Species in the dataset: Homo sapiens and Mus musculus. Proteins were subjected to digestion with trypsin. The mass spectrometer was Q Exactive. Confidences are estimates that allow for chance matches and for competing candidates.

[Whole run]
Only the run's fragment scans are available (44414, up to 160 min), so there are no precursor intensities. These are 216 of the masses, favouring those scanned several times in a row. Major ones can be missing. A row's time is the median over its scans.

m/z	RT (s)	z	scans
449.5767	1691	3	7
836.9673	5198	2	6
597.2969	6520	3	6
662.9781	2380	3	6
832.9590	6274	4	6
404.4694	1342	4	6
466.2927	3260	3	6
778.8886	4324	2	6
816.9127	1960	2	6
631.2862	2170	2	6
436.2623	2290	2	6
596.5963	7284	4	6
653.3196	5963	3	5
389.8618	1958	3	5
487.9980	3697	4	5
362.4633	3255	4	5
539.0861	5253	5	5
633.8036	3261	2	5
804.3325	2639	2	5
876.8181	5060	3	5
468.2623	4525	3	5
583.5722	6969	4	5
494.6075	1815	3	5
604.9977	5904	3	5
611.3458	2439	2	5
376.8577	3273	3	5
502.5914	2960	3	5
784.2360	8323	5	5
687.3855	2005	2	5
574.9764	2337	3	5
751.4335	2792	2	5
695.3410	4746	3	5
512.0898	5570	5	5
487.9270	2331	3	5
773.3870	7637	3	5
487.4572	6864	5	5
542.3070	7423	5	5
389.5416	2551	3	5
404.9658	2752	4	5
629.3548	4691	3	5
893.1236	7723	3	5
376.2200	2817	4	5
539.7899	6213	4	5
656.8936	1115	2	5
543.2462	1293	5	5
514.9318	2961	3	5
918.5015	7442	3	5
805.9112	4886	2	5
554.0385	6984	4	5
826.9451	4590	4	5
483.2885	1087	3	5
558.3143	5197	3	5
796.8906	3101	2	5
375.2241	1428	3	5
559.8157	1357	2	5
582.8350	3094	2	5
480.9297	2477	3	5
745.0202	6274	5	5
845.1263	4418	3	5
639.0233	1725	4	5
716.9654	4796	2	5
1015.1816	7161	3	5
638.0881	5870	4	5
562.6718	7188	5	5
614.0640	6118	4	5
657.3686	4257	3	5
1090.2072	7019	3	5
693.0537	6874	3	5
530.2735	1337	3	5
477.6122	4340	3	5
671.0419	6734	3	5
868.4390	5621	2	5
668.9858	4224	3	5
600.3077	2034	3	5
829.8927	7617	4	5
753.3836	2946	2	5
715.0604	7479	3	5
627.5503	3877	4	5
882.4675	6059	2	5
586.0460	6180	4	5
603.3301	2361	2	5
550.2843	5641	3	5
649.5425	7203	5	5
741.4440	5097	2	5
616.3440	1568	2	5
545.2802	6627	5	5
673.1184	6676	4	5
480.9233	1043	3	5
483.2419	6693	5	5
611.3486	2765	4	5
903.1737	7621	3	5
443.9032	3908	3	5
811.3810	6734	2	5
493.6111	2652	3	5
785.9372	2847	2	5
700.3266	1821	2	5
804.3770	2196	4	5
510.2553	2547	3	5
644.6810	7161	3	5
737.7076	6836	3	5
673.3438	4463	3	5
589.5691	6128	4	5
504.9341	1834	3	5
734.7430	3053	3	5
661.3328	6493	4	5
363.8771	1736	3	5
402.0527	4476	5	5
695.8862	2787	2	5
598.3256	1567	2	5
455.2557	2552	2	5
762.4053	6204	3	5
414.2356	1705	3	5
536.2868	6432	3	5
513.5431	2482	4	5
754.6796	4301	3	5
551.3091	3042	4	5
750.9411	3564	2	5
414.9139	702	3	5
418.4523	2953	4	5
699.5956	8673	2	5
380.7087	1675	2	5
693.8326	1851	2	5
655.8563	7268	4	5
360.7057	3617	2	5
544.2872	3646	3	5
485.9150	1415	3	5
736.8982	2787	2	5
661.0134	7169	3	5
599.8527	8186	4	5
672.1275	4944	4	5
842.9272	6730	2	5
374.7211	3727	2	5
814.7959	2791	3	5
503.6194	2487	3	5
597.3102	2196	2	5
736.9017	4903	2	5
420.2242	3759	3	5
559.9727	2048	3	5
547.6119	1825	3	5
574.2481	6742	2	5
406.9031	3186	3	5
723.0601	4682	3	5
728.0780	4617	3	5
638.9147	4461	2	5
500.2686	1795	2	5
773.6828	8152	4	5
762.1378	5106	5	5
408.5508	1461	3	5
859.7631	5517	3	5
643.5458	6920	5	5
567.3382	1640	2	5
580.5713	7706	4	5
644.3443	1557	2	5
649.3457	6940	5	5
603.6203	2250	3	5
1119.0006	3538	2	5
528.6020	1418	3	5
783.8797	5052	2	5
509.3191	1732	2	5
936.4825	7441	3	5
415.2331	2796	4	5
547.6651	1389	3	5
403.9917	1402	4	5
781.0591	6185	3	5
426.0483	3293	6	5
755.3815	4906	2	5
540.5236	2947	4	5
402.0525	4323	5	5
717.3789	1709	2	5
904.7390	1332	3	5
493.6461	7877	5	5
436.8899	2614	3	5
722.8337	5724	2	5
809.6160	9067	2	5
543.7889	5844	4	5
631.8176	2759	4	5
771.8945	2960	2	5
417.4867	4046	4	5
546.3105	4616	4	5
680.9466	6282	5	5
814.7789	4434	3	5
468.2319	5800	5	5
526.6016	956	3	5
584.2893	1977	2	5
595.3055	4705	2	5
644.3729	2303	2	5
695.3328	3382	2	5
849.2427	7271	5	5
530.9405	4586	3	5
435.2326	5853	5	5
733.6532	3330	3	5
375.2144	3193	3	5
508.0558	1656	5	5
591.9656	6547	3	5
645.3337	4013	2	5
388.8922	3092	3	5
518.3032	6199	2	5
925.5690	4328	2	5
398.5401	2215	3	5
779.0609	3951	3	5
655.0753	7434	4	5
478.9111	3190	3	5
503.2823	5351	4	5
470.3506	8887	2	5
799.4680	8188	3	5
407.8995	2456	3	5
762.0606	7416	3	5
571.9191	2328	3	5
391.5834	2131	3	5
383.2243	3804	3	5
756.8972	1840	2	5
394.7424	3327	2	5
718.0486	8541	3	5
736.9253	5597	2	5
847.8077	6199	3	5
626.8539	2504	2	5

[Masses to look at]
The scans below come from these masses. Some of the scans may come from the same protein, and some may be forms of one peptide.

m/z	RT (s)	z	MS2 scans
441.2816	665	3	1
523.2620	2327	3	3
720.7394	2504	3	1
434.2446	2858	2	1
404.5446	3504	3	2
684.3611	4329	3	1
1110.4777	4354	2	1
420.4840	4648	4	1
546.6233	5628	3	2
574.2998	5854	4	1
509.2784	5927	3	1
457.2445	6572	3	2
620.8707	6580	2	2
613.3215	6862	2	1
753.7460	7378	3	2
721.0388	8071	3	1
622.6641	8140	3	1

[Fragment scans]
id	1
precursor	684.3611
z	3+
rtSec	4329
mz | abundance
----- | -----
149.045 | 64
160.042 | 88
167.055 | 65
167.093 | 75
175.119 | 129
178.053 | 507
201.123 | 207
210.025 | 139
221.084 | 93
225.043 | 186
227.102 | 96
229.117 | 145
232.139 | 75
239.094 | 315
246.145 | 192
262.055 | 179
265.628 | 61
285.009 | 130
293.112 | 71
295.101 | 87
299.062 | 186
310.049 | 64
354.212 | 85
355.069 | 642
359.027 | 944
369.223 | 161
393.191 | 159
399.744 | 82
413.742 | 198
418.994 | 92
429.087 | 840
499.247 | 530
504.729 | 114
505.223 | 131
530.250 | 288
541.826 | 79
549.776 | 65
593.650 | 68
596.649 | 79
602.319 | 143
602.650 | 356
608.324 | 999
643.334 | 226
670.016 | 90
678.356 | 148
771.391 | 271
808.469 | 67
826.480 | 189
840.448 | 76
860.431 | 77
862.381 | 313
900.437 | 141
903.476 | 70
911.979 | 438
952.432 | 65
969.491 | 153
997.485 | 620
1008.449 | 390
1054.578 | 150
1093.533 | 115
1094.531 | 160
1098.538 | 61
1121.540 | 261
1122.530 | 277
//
What each peak is: y1 +R (175.119), y3 +SM (393.191), y4 +H (530.250), y4 2+ (265.628), y5 +L (643.334), y6 +Q (771.391), y7 +E (900.437), y8 +P (997.485), y8 2+ (499.247), y9 +T (1098.538), y9 2+ (549.776), y15 2+ (911.979), y15 3+ (608.324), y16 2+ +D (969.491), b2 +ID (229.117), b7 (840.448), b9 +LT (1054.578), y15-NH3 2+ (903.476), a2 (201.123), parent-H2O 3+ (678.356)
Potential peptides: {"IDPTREKLTPEQLHSMR": "confident"}
Protein: Cytochrome c oxidase assembly factor 3 homolog, mitochondrial (COA3, Q9Y2R0)

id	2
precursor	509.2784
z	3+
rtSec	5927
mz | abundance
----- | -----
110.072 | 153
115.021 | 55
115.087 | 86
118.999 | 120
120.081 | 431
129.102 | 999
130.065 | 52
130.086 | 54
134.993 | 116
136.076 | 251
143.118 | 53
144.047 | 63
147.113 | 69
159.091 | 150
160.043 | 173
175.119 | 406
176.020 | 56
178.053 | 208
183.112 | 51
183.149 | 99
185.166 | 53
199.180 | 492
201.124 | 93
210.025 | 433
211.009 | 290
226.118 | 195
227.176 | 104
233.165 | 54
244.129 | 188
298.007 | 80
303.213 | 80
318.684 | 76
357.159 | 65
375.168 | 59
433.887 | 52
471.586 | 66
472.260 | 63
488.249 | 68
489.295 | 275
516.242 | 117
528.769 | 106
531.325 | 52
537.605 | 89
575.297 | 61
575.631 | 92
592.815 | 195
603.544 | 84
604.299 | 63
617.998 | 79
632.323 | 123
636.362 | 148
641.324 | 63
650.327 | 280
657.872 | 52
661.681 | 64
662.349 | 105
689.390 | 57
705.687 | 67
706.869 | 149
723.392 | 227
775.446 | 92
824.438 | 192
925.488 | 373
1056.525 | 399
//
What each peak is: y1 +R (175.119), y2 +K (303.213), y3 +W (489.295), y4 +F (636.362), y4 2+ (318.684), y5 +S (723.392), y6 +T (824.438), y7 +T (925.488), y8 +M (1056.525), y8 2+ (528.769), y9 2+ +K (592.815), y10 2+ +D (650.327), y10 3+ (433.887), y11 2+ +L (706.869), y11 3+ (471.586), b2 +LL (227.176), y10-H2O 2+ (641.324), a2 (199.180), DK internal (244.129), DKM internal (375.168), immonium F (120.081), immonium W (159.091)
Potential peptides: {"LLDKMTTSFWKR": "confident"}
Protein: Large ribosomal subunit protein bL35m (MRPL35, Q9NZE8)

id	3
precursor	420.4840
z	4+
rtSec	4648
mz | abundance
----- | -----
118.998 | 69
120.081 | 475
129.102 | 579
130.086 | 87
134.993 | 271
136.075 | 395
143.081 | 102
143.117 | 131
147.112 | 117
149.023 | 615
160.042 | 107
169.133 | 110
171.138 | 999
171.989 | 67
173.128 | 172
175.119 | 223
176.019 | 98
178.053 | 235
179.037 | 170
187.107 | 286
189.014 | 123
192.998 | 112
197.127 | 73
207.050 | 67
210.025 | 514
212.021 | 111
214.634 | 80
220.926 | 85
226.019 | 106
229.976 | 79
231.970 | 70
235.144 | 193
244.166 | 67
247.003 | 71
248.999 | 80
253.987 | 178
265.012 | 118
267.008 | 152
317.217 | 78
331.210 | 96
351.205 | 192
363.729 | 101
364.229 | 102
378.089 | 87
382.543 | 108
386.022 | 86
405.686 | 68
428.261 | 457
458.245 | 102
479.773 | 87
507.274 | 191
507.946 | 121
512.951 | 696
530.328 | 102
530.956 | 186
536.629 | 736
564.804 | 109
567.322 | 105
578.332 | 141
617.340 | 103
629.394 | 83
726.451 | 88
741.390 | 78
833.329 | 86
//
What each peak is: y1 +R (175.119), y5 2+ (351.205), y7 2+ +KE (479.773), y9 2+ +FQ (617.340), y11 3+ +FR (512.951), y12 3+ +A (536.629), b2 +AA (143.081), immonium F (120.081)
Potential peptides: {"AAFRFQKELERQR": "confident"}
Protein: Large ribosomal subunit protein mL44 (MRPL44, Q9H9J2)

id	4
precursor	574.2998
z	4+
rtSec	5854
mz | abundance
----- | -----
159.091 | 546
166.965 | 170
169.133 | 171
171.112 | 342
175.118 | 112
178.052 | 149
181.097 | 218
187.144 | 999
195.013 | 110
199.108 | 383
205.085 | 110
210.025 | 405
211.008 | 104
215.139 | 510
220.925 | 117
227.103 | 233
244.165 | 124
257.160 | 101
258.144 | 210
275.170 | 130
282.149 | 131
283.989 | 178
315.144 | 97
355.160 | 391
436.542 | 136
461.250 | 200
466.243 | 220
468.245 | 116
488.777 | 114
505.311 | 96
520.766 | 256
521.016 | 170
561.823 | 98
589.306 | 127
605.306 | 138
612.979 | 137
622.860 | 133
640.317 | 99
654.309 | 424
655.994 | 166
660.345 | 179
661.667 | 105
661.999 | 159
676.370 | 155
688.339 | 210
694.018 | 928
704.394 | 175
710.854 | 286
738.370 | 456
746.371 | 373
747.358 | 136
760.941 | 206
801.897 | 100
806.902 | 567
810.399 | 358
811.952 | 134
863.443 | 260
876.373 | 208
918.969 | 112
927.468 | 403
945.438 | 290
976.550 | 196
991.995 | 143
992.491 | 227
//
What each peak is: y2 +QK (275.170), y3 +W (461.250), y4 +Q (589.306), y5 +A (660.345), y12 2+ (738.370), y13 2+ +H (806.902), y14 2+ +L (863.443), y15 2+ +Q (927.468), y16 2+ +E (991.995), y16 3+ (661.667), y17 3+ +P (694.018), y17 4+ (520.766), b2 +LT (215.139), y2-H2O (257.160), y2-NH3 (258.144), y15-NH3 2+ (918.969), b12-NH3 2+ (688.339), a2 (187.144), TP-CO internal (171.112), TP-H2O internal (181.097), TP internal (199.108), PE internal (227.103), QW internal (315.144), PEQ internal (355.160), PEQL internal (468.245), PEQLH internal (605.306), immonium W (159.091), y17 4+ isotope (521.016), y16 3+ isotope (661.999), y16 2+ isotope (992.491)
Potential peptides: {"LTPEQLHSMRQAELAQWQK": "confident"}
Protein: Cytochrome c oxidase assembly factor 3 homolog, mitochondrial (COA3, Q9Y2R0)

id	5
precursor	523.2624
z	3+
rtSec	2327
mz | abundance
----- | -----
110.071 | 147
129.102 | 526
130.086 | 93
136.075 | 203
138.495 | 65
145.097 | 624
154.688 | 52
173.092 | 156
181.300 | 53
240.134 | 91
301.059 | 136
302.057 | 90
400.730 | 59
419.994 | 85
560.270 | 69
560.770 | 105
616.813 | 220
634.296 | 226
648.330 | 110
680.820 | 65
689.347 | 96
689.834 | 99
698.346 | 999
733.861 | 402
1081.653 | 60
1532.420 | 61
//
What each peak is: y5 (648.330), y9 2+ (560.270), y10 2+ +L (616.813), y11 2+ +Y (698.346), y12 2+ +A (733.861), b2 +TA (173.092), y1-H2O (129.102), y1-NH3 (130.086), y11-H2O 2+ (689.347), y11-NH3 2+ (689.834), a2 (145.097), immonium Y (136.075)
Potential peptides: {"TAYLRAEDSEREK": "fairly confident"}
Protein: Mitochondrial potassium channel (CCDC51, Q96ER9)

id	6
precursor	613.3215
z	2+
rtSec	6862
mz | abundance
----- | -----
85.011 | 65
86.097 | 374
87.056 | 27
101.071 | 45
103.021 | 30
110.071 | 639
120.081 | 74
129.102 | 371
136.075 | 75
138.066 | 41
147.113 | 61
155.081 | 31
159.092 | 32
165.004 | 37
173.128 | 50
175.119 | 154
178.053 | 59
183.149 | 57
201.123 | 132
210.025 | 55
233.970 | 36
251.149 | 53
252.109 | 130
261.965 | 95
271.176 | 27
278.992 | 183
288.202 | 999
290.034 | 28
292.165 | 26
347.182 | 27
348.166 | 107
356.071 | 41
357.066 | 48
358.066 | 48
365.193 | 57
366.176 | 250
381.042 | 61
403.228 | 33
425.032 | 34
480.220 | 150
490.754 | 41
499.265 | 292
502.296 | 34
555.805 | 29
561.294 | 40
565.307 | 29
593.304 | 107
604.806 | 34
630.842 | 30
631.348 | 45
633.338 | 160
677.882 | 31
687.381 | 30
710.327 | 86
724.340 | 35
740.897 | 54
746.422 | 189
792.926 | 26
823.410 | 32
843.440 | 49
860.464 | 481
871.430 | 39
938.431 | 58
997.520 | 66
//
What each peak is: y1 +R (175.119), y2 +L (288.202), y3 +D (403.228), y4 +V (502.296), y5 +M (633.338), y6 +L (746.422), y7 +N (860.464), y8 +H (997.520), y8 2+ (499.265), y9 2+ +L (555.805), b3 +DLH (366.176), b4 +N (480.220), b5 +L (593.304), b6 +M (724.340), b7 +V (823.410), b8 +D (938.431), y2-NH3 (271.176), y7-NH3 (843.440), y8-NH3 2+ (490.754), b3-H2O (348.166), a2 (201.123), a5 (565.307), parent-NH3 2+ (604.806), LH internal (251.149), HN internal (252.109), LHN internal (365.193), immonium L/I (86.097), immonium N (87.056), immonium H (110.071)
Potential peptides: {"DLHNLMVDLR": "confident"}
Protein: Mitochondrial potassium channel (CCDC51, Q96ER9)

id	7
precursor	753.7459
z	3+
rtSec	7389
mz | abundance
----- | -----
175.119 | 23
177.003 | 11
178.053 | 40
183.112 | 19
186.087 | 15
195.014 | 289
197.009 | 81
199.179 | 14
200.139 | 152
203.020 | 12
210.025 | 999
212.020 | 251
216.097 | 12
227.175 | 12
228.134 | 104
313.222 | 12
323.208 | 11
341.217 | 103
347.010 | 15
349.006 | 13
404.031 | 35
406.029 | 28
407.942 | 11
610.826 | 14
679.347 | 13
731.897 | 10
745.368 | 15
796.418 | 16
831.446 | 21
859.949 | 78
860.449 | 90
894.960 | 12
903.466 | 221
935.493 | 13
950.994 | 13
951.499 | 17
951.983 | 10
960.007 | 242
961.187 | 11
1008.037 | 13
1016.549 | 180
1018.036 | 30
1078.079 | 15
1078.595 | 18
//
What each peak is: y1 +R (175.119), y5 (679.347), y10 2+ (610.826), y12 2+ +LE (731.897), y14 2+ +AQ (831.446), y15 2+ +G (859.949), y16 2+ +S (903.466), y17 2+ +L (960.007), y18 2+ +L (1016.549), b2 +NL (228.134), b3 +L (341.217), y16-NH3 2+ (894.960), y17-H2O 2+ (950.994), y17-NH3 2+ (951.499), y18-NH3 2+ (1008.037), b3-H2O (323.208), a2 (200.139), a3 (313.222), SGA internal (216.097), y15 2+ isotope (860.449)
Potential peptides: {"NLLLSGAQLEASRNIVQNYR": "fairly confident"}
Protein: Sideroflexin-3 (SFXN3, Q9BWM7)

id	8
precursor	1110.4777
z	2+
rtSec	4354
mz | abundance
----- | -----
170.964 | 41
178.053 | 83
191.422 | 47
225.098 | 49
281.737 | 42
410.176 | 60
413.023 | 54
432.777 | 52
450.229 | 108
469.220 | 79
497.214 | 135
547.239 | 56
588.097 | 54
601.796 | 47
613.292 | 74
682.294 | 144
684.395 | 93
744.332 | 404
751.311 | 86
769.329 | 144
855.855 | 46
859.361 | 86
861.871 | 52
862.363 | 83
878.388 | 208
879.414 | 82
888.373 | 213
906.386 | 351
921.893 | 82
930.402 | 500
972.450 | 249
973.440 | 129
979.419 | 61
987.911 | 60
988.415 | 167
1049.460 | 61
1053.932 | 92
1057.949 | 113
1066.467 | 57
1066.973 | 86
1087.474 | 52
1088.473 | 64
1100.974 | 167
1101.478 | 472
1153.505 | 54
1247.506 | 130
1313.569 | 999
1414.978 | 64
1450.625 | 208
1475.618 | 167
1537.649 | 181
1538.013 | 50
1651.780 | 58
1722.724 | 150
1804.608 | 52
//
What each peak is: y4 (450.229), y5 +Y (613.292), y6 +M (744.332), y7 +D (859.361), y8 +I (972.450), y9 +D (1087.474), y11 +PE (1313.569), y12 +H (1450.625), y13 +S (1537.649), y15 +GQ (1722.724), y15 2+ (861.871), y16 2+ +H (930.402), y17 2+ +D (987.911), b4 (497.214), b6 +GQ (682.294), b7 +S (769.329), b8 +H (906.386), b11 +PED (1247.506), b13 +ID (1475.618), y16-NH3 2+ (921.893), b7-H2O (751.311), b8-H2O (888.373), a4 (469.220), a8 (878.388), parent-H2O 2+ (1100.974), parent-NH3 2+ (1101.478), SH internal (225.098), HGQS internal (410.176), y17 2+ isotope (988.415), y9 isotope (1088.473)
Potential peptides: {"LMDHGQSHPEDIDMYSTRS as its M+1 isotope": "fairly confident"}
Protein: MICOS complex subunit MIC27 (APOOL, Q6UXV4)

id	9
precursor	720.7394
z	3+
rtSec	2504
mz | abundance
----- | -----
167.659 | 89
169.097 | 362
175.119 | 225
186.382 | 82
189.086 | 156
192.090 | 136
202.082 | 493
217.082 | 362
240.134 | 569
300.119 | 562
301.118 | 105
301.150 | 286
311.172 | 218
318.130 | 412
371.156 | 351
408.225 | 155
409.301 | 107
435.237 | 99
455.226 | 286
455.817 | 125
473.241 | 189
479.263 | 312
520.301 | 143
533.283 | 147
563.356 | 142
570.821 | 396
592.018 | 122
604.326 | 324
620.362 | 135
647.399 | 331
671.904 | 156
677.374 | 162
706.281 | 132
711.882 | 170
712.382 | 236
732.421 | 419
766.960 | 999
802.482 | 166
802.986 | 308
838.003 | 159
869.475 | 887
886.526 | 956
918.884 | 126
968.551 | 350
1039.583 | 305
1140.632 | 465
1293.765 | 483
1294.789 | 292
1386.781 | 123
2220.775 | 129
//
What each peak is: y10 2+ (563.356), y12 2+ +PA (647.399), y15 2+ +PAA (766.960), y16 2+ +A (802.482), y17 2+ +A (838.003), y18 2+ +P (886.526), b2 +SE (217.082), b3 +T (318.130), b3-H2O (300.119), b4-H2O (371.156), a2 (189.086), APA internal (240.134), APAA internal (311.172), PAAPA internal (408.225), PAAPAA internal (479.263), y16 2+ isotope (802.986)
Potential peptides: {"SETAPAAPAAPAPAEKTPVKKK": "fairly confident"}
Protein: Histone H1.4 (H1-4, P10412)

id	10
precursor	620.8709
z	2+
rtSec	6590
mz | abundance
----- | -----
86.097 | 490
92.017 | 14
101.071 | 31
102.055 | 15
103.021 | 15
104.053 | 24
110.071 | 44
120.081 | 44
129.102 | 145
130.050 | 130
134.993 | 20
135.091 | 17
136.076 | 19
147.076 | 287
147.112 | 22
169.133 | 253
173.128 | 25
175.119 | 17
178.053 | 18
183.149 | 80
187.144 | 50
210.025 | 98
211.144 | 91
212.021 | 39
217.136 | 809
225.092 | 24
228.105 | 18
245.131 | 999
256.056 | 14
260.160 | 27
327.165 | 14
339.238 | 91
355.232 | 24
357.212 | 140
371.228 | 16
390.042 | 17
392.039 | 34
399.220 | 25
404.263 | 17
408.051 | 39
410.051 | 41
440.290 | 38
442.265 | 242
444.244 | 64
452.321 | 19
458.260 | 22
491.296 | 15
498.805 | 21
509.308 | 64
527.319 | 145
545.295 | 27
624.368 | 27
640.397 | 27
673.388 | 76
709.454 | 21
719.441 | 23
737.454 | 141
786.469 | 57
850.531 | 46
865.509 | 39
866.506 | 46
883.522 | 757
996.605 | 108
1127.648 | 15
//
What each peak is: y1 +Q (147.076), y2 +L (260.160), y3 +P (357.212), y4 +S (444.244), y5 +T (545.295), y6 +K (673.388), y7 +L (786.469), y8 +P (883.522), y8 2+ (442.265), y9 +I (996.605), y9 2+ (498.805), y10 +M (1127.648), b2 +IM (245.131), b9 2+ (491.296), y1-NH3 (130.050), y8-H2O (865.509), a2 (217.136), IP-CO internal (183.149), IP internal (211.144), PLK internal (339.238), TSPL internal (399.220), IPLK internal (452.321), PLKTS internal (527.319), PLKTSP internal (624.368), immonium L/I (86.097), immonium Q (101.071), immonium M (104.053)
Potential peptides: {"IMIPLKTSPLQ": "confident"}
Protein: Protein NipSnap homolog 2 (NIPSNAP2, O75323)

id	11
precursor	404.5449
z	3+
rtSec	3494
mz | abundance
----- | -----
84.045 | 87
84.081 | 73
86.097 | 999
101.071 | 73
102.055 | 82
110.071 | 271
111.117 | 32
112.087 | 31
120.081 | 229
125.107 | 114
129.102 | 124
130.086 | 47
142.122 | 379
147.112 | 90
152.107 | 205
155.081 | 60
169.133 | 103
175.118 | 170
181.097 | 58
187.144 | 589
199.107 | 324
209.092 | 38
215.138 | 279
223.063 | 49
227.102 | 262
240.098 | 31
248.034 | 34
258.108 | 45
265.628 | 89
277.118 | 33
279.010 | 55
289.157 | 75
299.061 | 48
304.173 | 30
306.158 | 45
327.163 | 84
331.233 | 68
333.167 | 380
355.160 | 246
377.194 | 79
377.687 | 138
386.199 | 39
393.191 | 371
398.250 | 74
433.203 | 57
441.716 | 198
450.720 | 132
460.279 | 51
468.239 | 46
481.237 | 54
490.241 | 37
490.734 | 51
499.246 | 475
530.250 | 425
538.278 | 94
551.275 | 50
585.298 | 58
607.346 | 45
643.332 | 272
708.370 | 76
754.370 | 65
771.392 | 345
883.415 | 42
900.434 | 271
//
Relative to scan 1, this peptide measures about 839.45 Da lighter. Recurring here: that scan's y1, y3, y4, y4 2+, y5, y6, y7 and y8 2+.
What each peak is: y1 +R (175.118), y2 +M (306.158), y3 +S (393.191), y4 +H (530.250), y4 2+ (265.628), y5 +L (643.332), y6 +Q (771.392), y6 2+ (386.199), y7 +E (900.434), y7 2+ (450.720), y8 2+ +P (499.246), y8 3+ (333.167), b2 +LT (215.138), y6-NH3 (754.370), y6-H2O 2+ (377.194), y6-NH3 2+ (377.687), y7-NH3 (883.415), y7-H2O 2+ (441.716), y8-H2O 2+ (490.241), y8-NH3 2+ (490.734), a2 (187.144), TP-H2O internal (181.097), TP internal (199.107), PE-H2O internal (209.092), PE internal (227.102), EQ-H2O internal (240.098), EQ internal (258.108), PEQ internal (355.160), immonium E-H2O (84.045), immonium L/I (86.097), immonium Q (101.071), immonium E (102.055), immonium H (110.071), immonium R-NH3 (112.087)
Potential peptides: {"LTPEQLHSMR": "confident"}
Protein: Cytochrome c oxidase assembly factor 3 homolog, mitochondrial (COA3, Q9Y2R0)

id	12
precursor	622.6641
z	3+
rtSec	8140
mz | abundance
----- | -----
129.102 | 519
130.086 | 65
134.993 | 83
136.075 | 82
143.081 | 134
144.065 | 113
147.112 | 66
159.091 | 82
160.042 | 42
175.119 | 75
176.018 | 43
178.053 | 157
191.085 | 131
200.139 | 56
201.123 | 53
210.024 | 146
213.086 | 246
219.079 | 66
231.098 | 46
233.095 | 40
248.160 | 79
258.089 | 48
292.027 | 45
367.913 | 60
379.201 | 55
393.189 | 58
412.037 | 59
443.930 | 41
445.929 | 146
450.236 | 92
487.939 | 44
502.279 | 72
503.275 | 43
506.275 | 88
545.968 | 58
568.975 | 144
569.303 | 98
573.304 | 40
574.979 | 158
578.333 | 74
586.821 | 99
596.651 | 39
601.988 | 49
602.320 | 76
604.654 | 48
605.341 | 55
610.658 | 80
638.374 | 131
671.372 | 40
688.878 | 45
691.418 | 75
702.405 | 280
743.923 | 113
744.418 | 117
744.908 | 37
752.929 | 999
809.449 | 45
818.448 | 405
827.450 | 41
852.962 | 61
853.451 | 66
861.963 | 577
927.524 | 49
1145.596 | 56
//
What each peak is: y1 +K (147.112), y2 +T (248.160), y3 +M (379.201), y4 +A (450.236), y5 +K (578.333), y6 +I (691.418), y11 2+ (638.374), y12 2+ +Q (702.405), y13 2+ +T (752.929), y14 2+ +M (818.448), y14 3+ (545.968), y15 2+ +S (861.963), y15 3+ (574.979), b1 +(+42.01)-T (144.065), b2 +S (231.098), y1-H2O (129.102), y1-NH3 (130.086), y13-H2O 2+ (743.923), y13-NH3 2+ (744.418), y14-H2O 2+ (809.449), y15-H2O 2+ (852.962), y15-NH3 2+ (853.451), b2-H2O (213.086), SM-CO internal (191.085), KA internal (200.139), SL internal (201.123), SM internal (219.079), MT internal (233.095)
Potential peptides: {"(+42.01)-TSMTQSLREVIKAMTK": "confident"}
Protein: Acyl-coenzyme A thioesterase 13 (ACOT13, Q9NPJ3)

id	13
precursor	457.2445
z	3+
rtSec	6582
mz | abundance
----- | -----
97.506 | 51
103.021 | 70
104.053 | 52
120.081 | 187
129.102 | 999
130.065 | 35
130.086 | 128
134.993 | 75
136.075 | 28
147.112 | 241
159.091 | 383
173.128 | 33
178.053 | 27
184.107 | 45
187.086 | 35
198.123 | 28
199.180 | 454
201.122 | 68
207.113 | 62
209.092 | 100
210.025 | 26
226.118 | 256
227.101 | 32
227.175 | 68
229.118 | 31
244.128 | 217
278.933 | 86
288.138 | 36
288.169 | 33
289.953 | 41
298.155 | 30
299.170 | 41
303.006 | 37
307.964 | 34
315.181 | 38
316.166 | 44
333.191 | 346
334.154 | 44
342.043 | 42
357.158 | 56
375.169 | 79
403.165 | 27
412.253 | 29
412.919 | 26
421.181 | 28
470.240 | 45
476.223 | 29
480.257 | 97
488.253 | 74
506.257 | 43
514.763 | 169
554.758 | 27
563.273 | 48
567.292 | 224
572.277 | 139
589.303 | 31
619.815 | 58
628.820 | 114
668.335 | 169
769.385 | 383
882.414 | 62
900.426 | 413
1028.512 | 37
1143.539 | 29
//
Against scan 2, the neutral mass is about 156.10 Da lighter. Recurring here: that scan's b2. Shifted by that mass: that scan's y2 to 147.112 (y1 here), y3 to 333.191 (y2 here), y4 to 480.257 (y3 here), y5 to 567.292 (y4 here), y6 to 668.335 (y5 here).
What each peak is: y1 +K (147.112), y2 +W (333.191), y3 +F (480.257), y4 +S (567.292), y5 +T (668.335), y6 +T (769.385), y7 +M (900.426), y8 +K (1028.512), y8 2+ (514.763), y9 +D (1143.539), y9 2+ (572.277), y10 2+ +L (628.820), b2 +LL (227.175), y1-H2O (129.102), y1-NH3 (130.086), y2-H2O (315.181), y2-NH3 (316.166), y7-H2O (882.414), y9-H2O 2+ (563.273), y10-H2O 2+ (619.815), a2 (199.180), LD-CO internal (201.122), LD internal (229.118), DK internal (244.128), FW internal (334.154), DKM internal (375.169), LDKM internal (488.253), immonium M (104.053), immonium F (120.081), immonium W (159.091)
Potential peptides: {"LLDKMTTSFWK": "confident"}
Protein: Large ribosomal subunit protein bL35m (MRPL35, Q9NZE8)

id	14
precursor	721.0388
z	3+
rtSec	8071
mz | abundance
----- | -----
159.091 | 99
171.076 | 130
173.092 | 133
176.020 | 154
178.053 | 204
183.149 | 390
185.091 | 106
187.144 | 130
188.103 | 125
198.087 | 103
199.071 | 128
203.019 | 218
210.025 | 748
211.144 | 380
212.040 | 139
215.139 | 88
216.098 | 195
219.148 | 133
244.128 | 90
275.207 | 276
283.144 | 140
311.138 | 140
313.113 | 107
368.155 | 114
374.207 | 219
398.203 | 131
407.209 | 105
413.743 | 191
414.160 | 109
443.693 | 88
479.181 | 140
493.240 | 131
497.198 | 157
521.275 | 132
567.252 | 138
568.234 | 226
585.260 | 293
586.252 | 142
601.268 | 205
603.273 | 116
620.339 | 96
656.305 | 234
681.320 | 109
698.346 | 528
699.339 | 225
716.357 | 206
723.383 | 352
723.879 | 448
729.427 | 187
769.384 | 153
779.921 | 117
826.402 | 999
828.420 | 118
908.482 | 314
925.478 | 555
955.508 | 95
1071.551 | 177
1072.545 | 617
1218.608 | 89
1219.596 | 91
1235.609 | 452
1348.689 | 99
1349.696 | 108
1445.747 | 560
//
What each peak is: y2 +KK (275.207), y4 +CD (493.240), y5 +Y (656.305), y6 +L (769.384), y7 +G (826.402), y8 +V (925.478), y9 +F (1072.545), y10 +Y (1235.609), y11 +L (1348.689), y12 +P (1445.747), y12 2+ (723.383), y13 2+ +L (779.921), b2 +QS (216.098), b7 (603.273), b8 +L (716.357), b2-H2O (198.087), b2-NH3 (199.071), b4-NH3 (313.113), b5-NH3 (414.160), b7-H2O (585.260), b7-NH3 (586.252), b8-H2O (698.346), b10-H2O (908.482), b11-H2O (1071.551), b12-H2O (1218.608), b12-NH3 (1219.596), a2 (188.103), TA internal (173.092), LP-CO internal (183.149), LP internal (211.144), DK internal (244.128), YF-CO internal (283.144), YF internal (311.138), PLY internal (374.207), PLYF internal (521.275), PLYFV internal (620.339), y12 2+ isotope (723.879), y11 isotope (1349.696)
Potential peptides: {"QSGGTTALPLYFVGLYCDKK": "confident"}
Protein: Large ribosomal subunit protein mL44 (MRPL44, Q9H9J2)

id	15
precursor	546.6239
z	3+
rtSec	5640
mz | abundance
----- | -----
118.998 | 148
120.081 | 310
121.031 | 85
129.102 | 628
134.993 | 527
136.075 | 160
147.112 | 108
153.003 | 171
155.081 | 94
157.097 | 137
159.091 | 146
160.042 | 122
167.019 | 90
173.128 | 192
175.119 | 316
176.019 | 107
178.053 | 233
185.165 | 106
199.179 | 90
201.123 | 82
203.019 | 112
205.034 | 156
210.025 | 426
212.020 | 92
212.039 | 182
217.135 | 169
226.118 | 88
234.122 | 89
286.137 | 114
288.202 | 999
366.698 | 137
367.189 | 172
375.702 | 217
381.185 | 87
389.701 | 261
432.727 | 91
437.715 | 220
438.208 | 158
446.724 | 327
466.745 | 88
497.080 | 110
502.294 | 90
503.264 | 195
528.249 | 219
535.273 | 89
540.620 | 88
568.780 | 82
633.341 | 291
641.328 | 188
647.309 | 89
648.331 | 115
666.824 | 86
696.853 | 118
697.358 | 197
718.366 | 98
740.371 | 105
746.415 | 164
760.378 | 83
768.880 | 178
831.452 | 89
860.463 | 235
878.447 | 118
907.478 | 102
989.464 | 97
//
Relative to scan 6, the neutral mass is about 412.22 Da heavier. The peaks in common include that scan's y1, y2, y4, y5, y6 and y7.
What each peak is: y1 +R (175.119), y2 +L (288.202), y4 +VD (502.294), y5 +M (633.341), y6 +L (746.415), y7 +N (860.463), b4 (528.249), b5 +L (641.328), b6 2+ +H (389.701), b7 2+ +N (446.724), b8 2+ +L (503.264), b9 2+ +M (568.780), b6-H2O (760.378), b6-NH3 2+ (381.185), b7-H2O 2+ (437.715), b7-NH3 2+ (438.208), b11-H2O 2+ (666.824), parent-H2O 3+ (540.620)
Potential peptides: {"QQRDLHNLMVDLR": "confident"}
Protein: Mitochondrial potassium channel (CCDC51, Q96ER9)

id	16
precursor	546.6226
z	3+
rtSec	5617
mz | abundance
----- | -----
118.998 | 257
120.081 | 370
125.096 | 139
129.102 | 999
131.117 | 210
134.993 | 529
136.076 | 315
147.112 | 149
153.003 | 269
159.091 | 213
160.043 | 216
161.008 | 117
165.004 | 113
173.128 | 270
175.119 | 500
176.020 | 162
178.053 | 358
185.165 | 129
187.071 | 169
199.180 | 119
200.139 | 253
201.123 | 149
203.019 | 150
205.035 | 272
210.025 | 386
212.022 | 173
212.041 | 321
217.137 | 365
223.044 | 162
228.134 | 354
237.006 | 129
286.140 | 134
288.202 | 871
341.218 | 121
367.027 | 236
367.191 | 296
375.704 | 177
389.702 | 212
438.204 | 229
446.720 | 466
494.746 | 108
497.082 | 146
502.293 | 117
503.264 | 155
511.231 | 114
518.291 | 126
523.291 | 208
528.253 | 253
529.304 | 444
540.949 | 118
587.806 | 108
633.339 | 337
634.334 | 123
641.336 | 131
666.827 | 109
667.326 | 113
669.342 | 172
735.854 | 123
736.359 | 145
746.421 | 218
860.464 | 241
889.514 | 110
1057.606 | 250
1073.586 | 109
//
Same precursor as scan 15 and at about the same time. Recurring here: that scan's b7 2+, b8 2+, y1, y2, y4, y5, y6 and y7.
What each peak is: y1 +R (175.119), y2 +L (288.202), y4 +VD (502.293), y5 +M (633.339), y6 +L (746.421), y7 +N (860.464), b4 (528.253), b5 +L (641.336), b6 2+ +H (389.702), b7 2+ +N (446.720), b8 2+ +L (503.264), b4-NH3 (511.231), b7-NH3 2+ (438.204), b8-NH3 2+ (494.746), b11-H2O 2+ (666.827), parent-NH3 3+ (540.949), b11-H2O 2+ isotope (667.326)
Potential peptides: {"QQRDLHNLMVDLR": "confident"}
Protein: Mitochondrial potassium channel (CCDC51, Q96ER9)

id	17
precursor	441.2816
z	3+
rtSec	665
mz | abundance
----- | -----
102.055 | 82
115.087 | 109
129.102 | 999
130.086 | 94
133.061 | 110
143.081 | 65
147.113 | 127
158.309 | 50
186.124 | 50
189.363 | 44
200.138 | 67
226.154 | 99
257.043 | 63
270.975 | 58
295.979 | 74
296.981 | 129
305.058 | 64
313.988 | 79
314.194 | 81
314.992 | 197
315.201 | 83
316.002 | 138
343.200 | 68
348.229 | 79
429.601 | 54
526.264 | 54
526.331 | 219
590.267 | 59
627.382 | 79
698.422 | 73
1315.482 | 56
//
What each peak is: y1 +K (147.113), y3 +PA (315.201), y6 +PKS (627.382), y6 2+ (314.194), y7 +A (698.422), y10 2+ +PKK (526.331), b2 +AA (143.081), b7 2+ (348.229), y1-H2O (129.102), y1-NH3 (130.086), y2-H2O (200.138), a2 (115.087)
Potential peptides: {"AAKPKKAPKSPAK": "confident"}
Protein: Histone H1.4 (H1-4, P10412)

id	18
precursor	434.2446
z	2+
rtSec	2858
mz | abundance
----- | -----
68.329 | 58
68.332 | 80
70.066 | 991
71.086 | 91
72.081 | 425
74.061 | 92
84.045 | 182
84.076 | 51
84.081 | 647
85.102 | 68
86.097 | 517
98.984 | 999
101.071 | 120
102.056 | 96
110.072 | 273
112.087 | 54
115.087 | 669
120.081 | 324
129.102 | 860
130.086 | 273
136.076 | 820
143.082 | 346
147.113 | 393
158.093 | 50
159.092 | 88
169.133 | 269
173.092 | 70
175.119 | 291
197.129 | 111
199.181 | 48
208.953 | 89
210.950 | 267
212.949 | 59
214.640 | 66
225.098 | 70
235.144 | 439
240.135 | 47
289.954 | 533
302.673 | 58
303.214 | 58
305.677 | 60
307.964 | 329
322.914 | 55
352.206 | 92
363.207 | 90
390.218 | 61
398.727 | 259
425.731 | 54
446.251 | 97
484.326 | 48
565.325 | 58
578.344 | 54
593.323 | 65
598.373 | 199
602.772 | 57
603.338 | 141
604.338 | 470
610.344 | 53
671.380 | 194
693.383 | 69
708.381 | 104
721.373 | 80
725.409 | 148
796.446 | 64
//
What each peak is: y1 +K (147.113), y4 +RFQ (578.344), y5 +F (725.409), y5 2+ (363.207), y6 +A (796.446), y6 2+ (398.727), b2 +AA (143.082), b4 +FR (446.251), b5 +F (593.323), b6 +Q (721.373), y1-H2O (129.102), y1-NH3 (130.086), y5-NH3 (708.381), a2 (115.087), a5 (565.325), a6 (693.383), parent-NH3 2+ (425.731), immonium Q-NH3 (84.045), immonium K-NH3 (84.081), immonium Q (101.071), immonium R-NH3 (112.087), immonium F (120.081)
Potential peptides: {"AAFRFQK": "confident"}
Protein: Large ribosomal subunit protein mL44 (MRPL44, Q9H9J2)

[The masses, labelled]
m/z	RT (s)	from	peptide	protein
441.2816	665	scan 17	AAKPKKAPKSPAK	H1-4
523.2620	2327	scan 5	TAYLRAEDSEREK	CCDC51
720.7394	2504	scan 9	SETAPAAPAAPAPAEKTPVKKK	H1-4
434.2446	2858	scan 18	AAFRFQK	MRPL44
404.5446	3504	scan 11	LTPEQLHSMR	COA3
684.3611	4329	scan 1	IDPTREKLTPEQLHSMR	COA3
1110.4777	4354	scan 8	LMDHGQSHPEDIDMYSTRS as its M+1 isotope	APOOL
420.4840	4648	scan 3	AAFRFQKELERQR	MRPL44
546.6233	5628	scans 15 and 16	QQRDLHNLMVDLR	CCDC51
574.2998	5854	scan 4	LTPEQLHSMRQAELAQWQK	COA3
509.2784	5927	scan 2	LLDKMTTSFWKR	MRPL35
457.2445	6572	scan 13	LLDKMTTSFWK	MRPL35
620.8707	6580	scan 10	IMIPLKTSPLQ	NIPSNAP2
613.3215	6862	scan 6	DLHNLMVDLR	CCDC51
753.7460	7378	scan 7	NLLLSGAQLEASRNIVQNYR	SFXN3
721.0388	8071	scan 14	QSGGTTALPLYFVGLYCDKK	MRPL44
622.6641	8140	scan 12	(+42.01)-TSMTQSLREVIKAMTK	ACOT13

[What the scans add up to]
- Scans 1, 4 and 11: 3 peptides of Cytochrome c oxidase assembly factor 3 homolog, mitochondrial (COA3, Q9Y2R0). These scans cover residues 23-48 of its 106 residues.
- Scans 2 and 13: 2 peptides of Large ribosomal subunit protein bL35m (MRPL35, Q9NZE8). These scans cover residues 157-168 of its 188 residues.
- Scans 3, 14 and 18: 3 peptides of Large ribosomal subunit protein mL44 (MRPL44, Q9H9J2). These scans cover residues 37-49 and 260-279 of its 332 residues.
- Scans 5, 6, 15 and 16: 3 peptides of Mitochondrial potassium channel (CCDC51, Q96ER9). These scans cover residues 166-178 and 258-270 of its 411 residues.
- Scans 9 and 17: 2 peptides of Histone H1.4 (H1-4, P10412). These scans cover residues 2-23 and 178-190 of its 219 residues.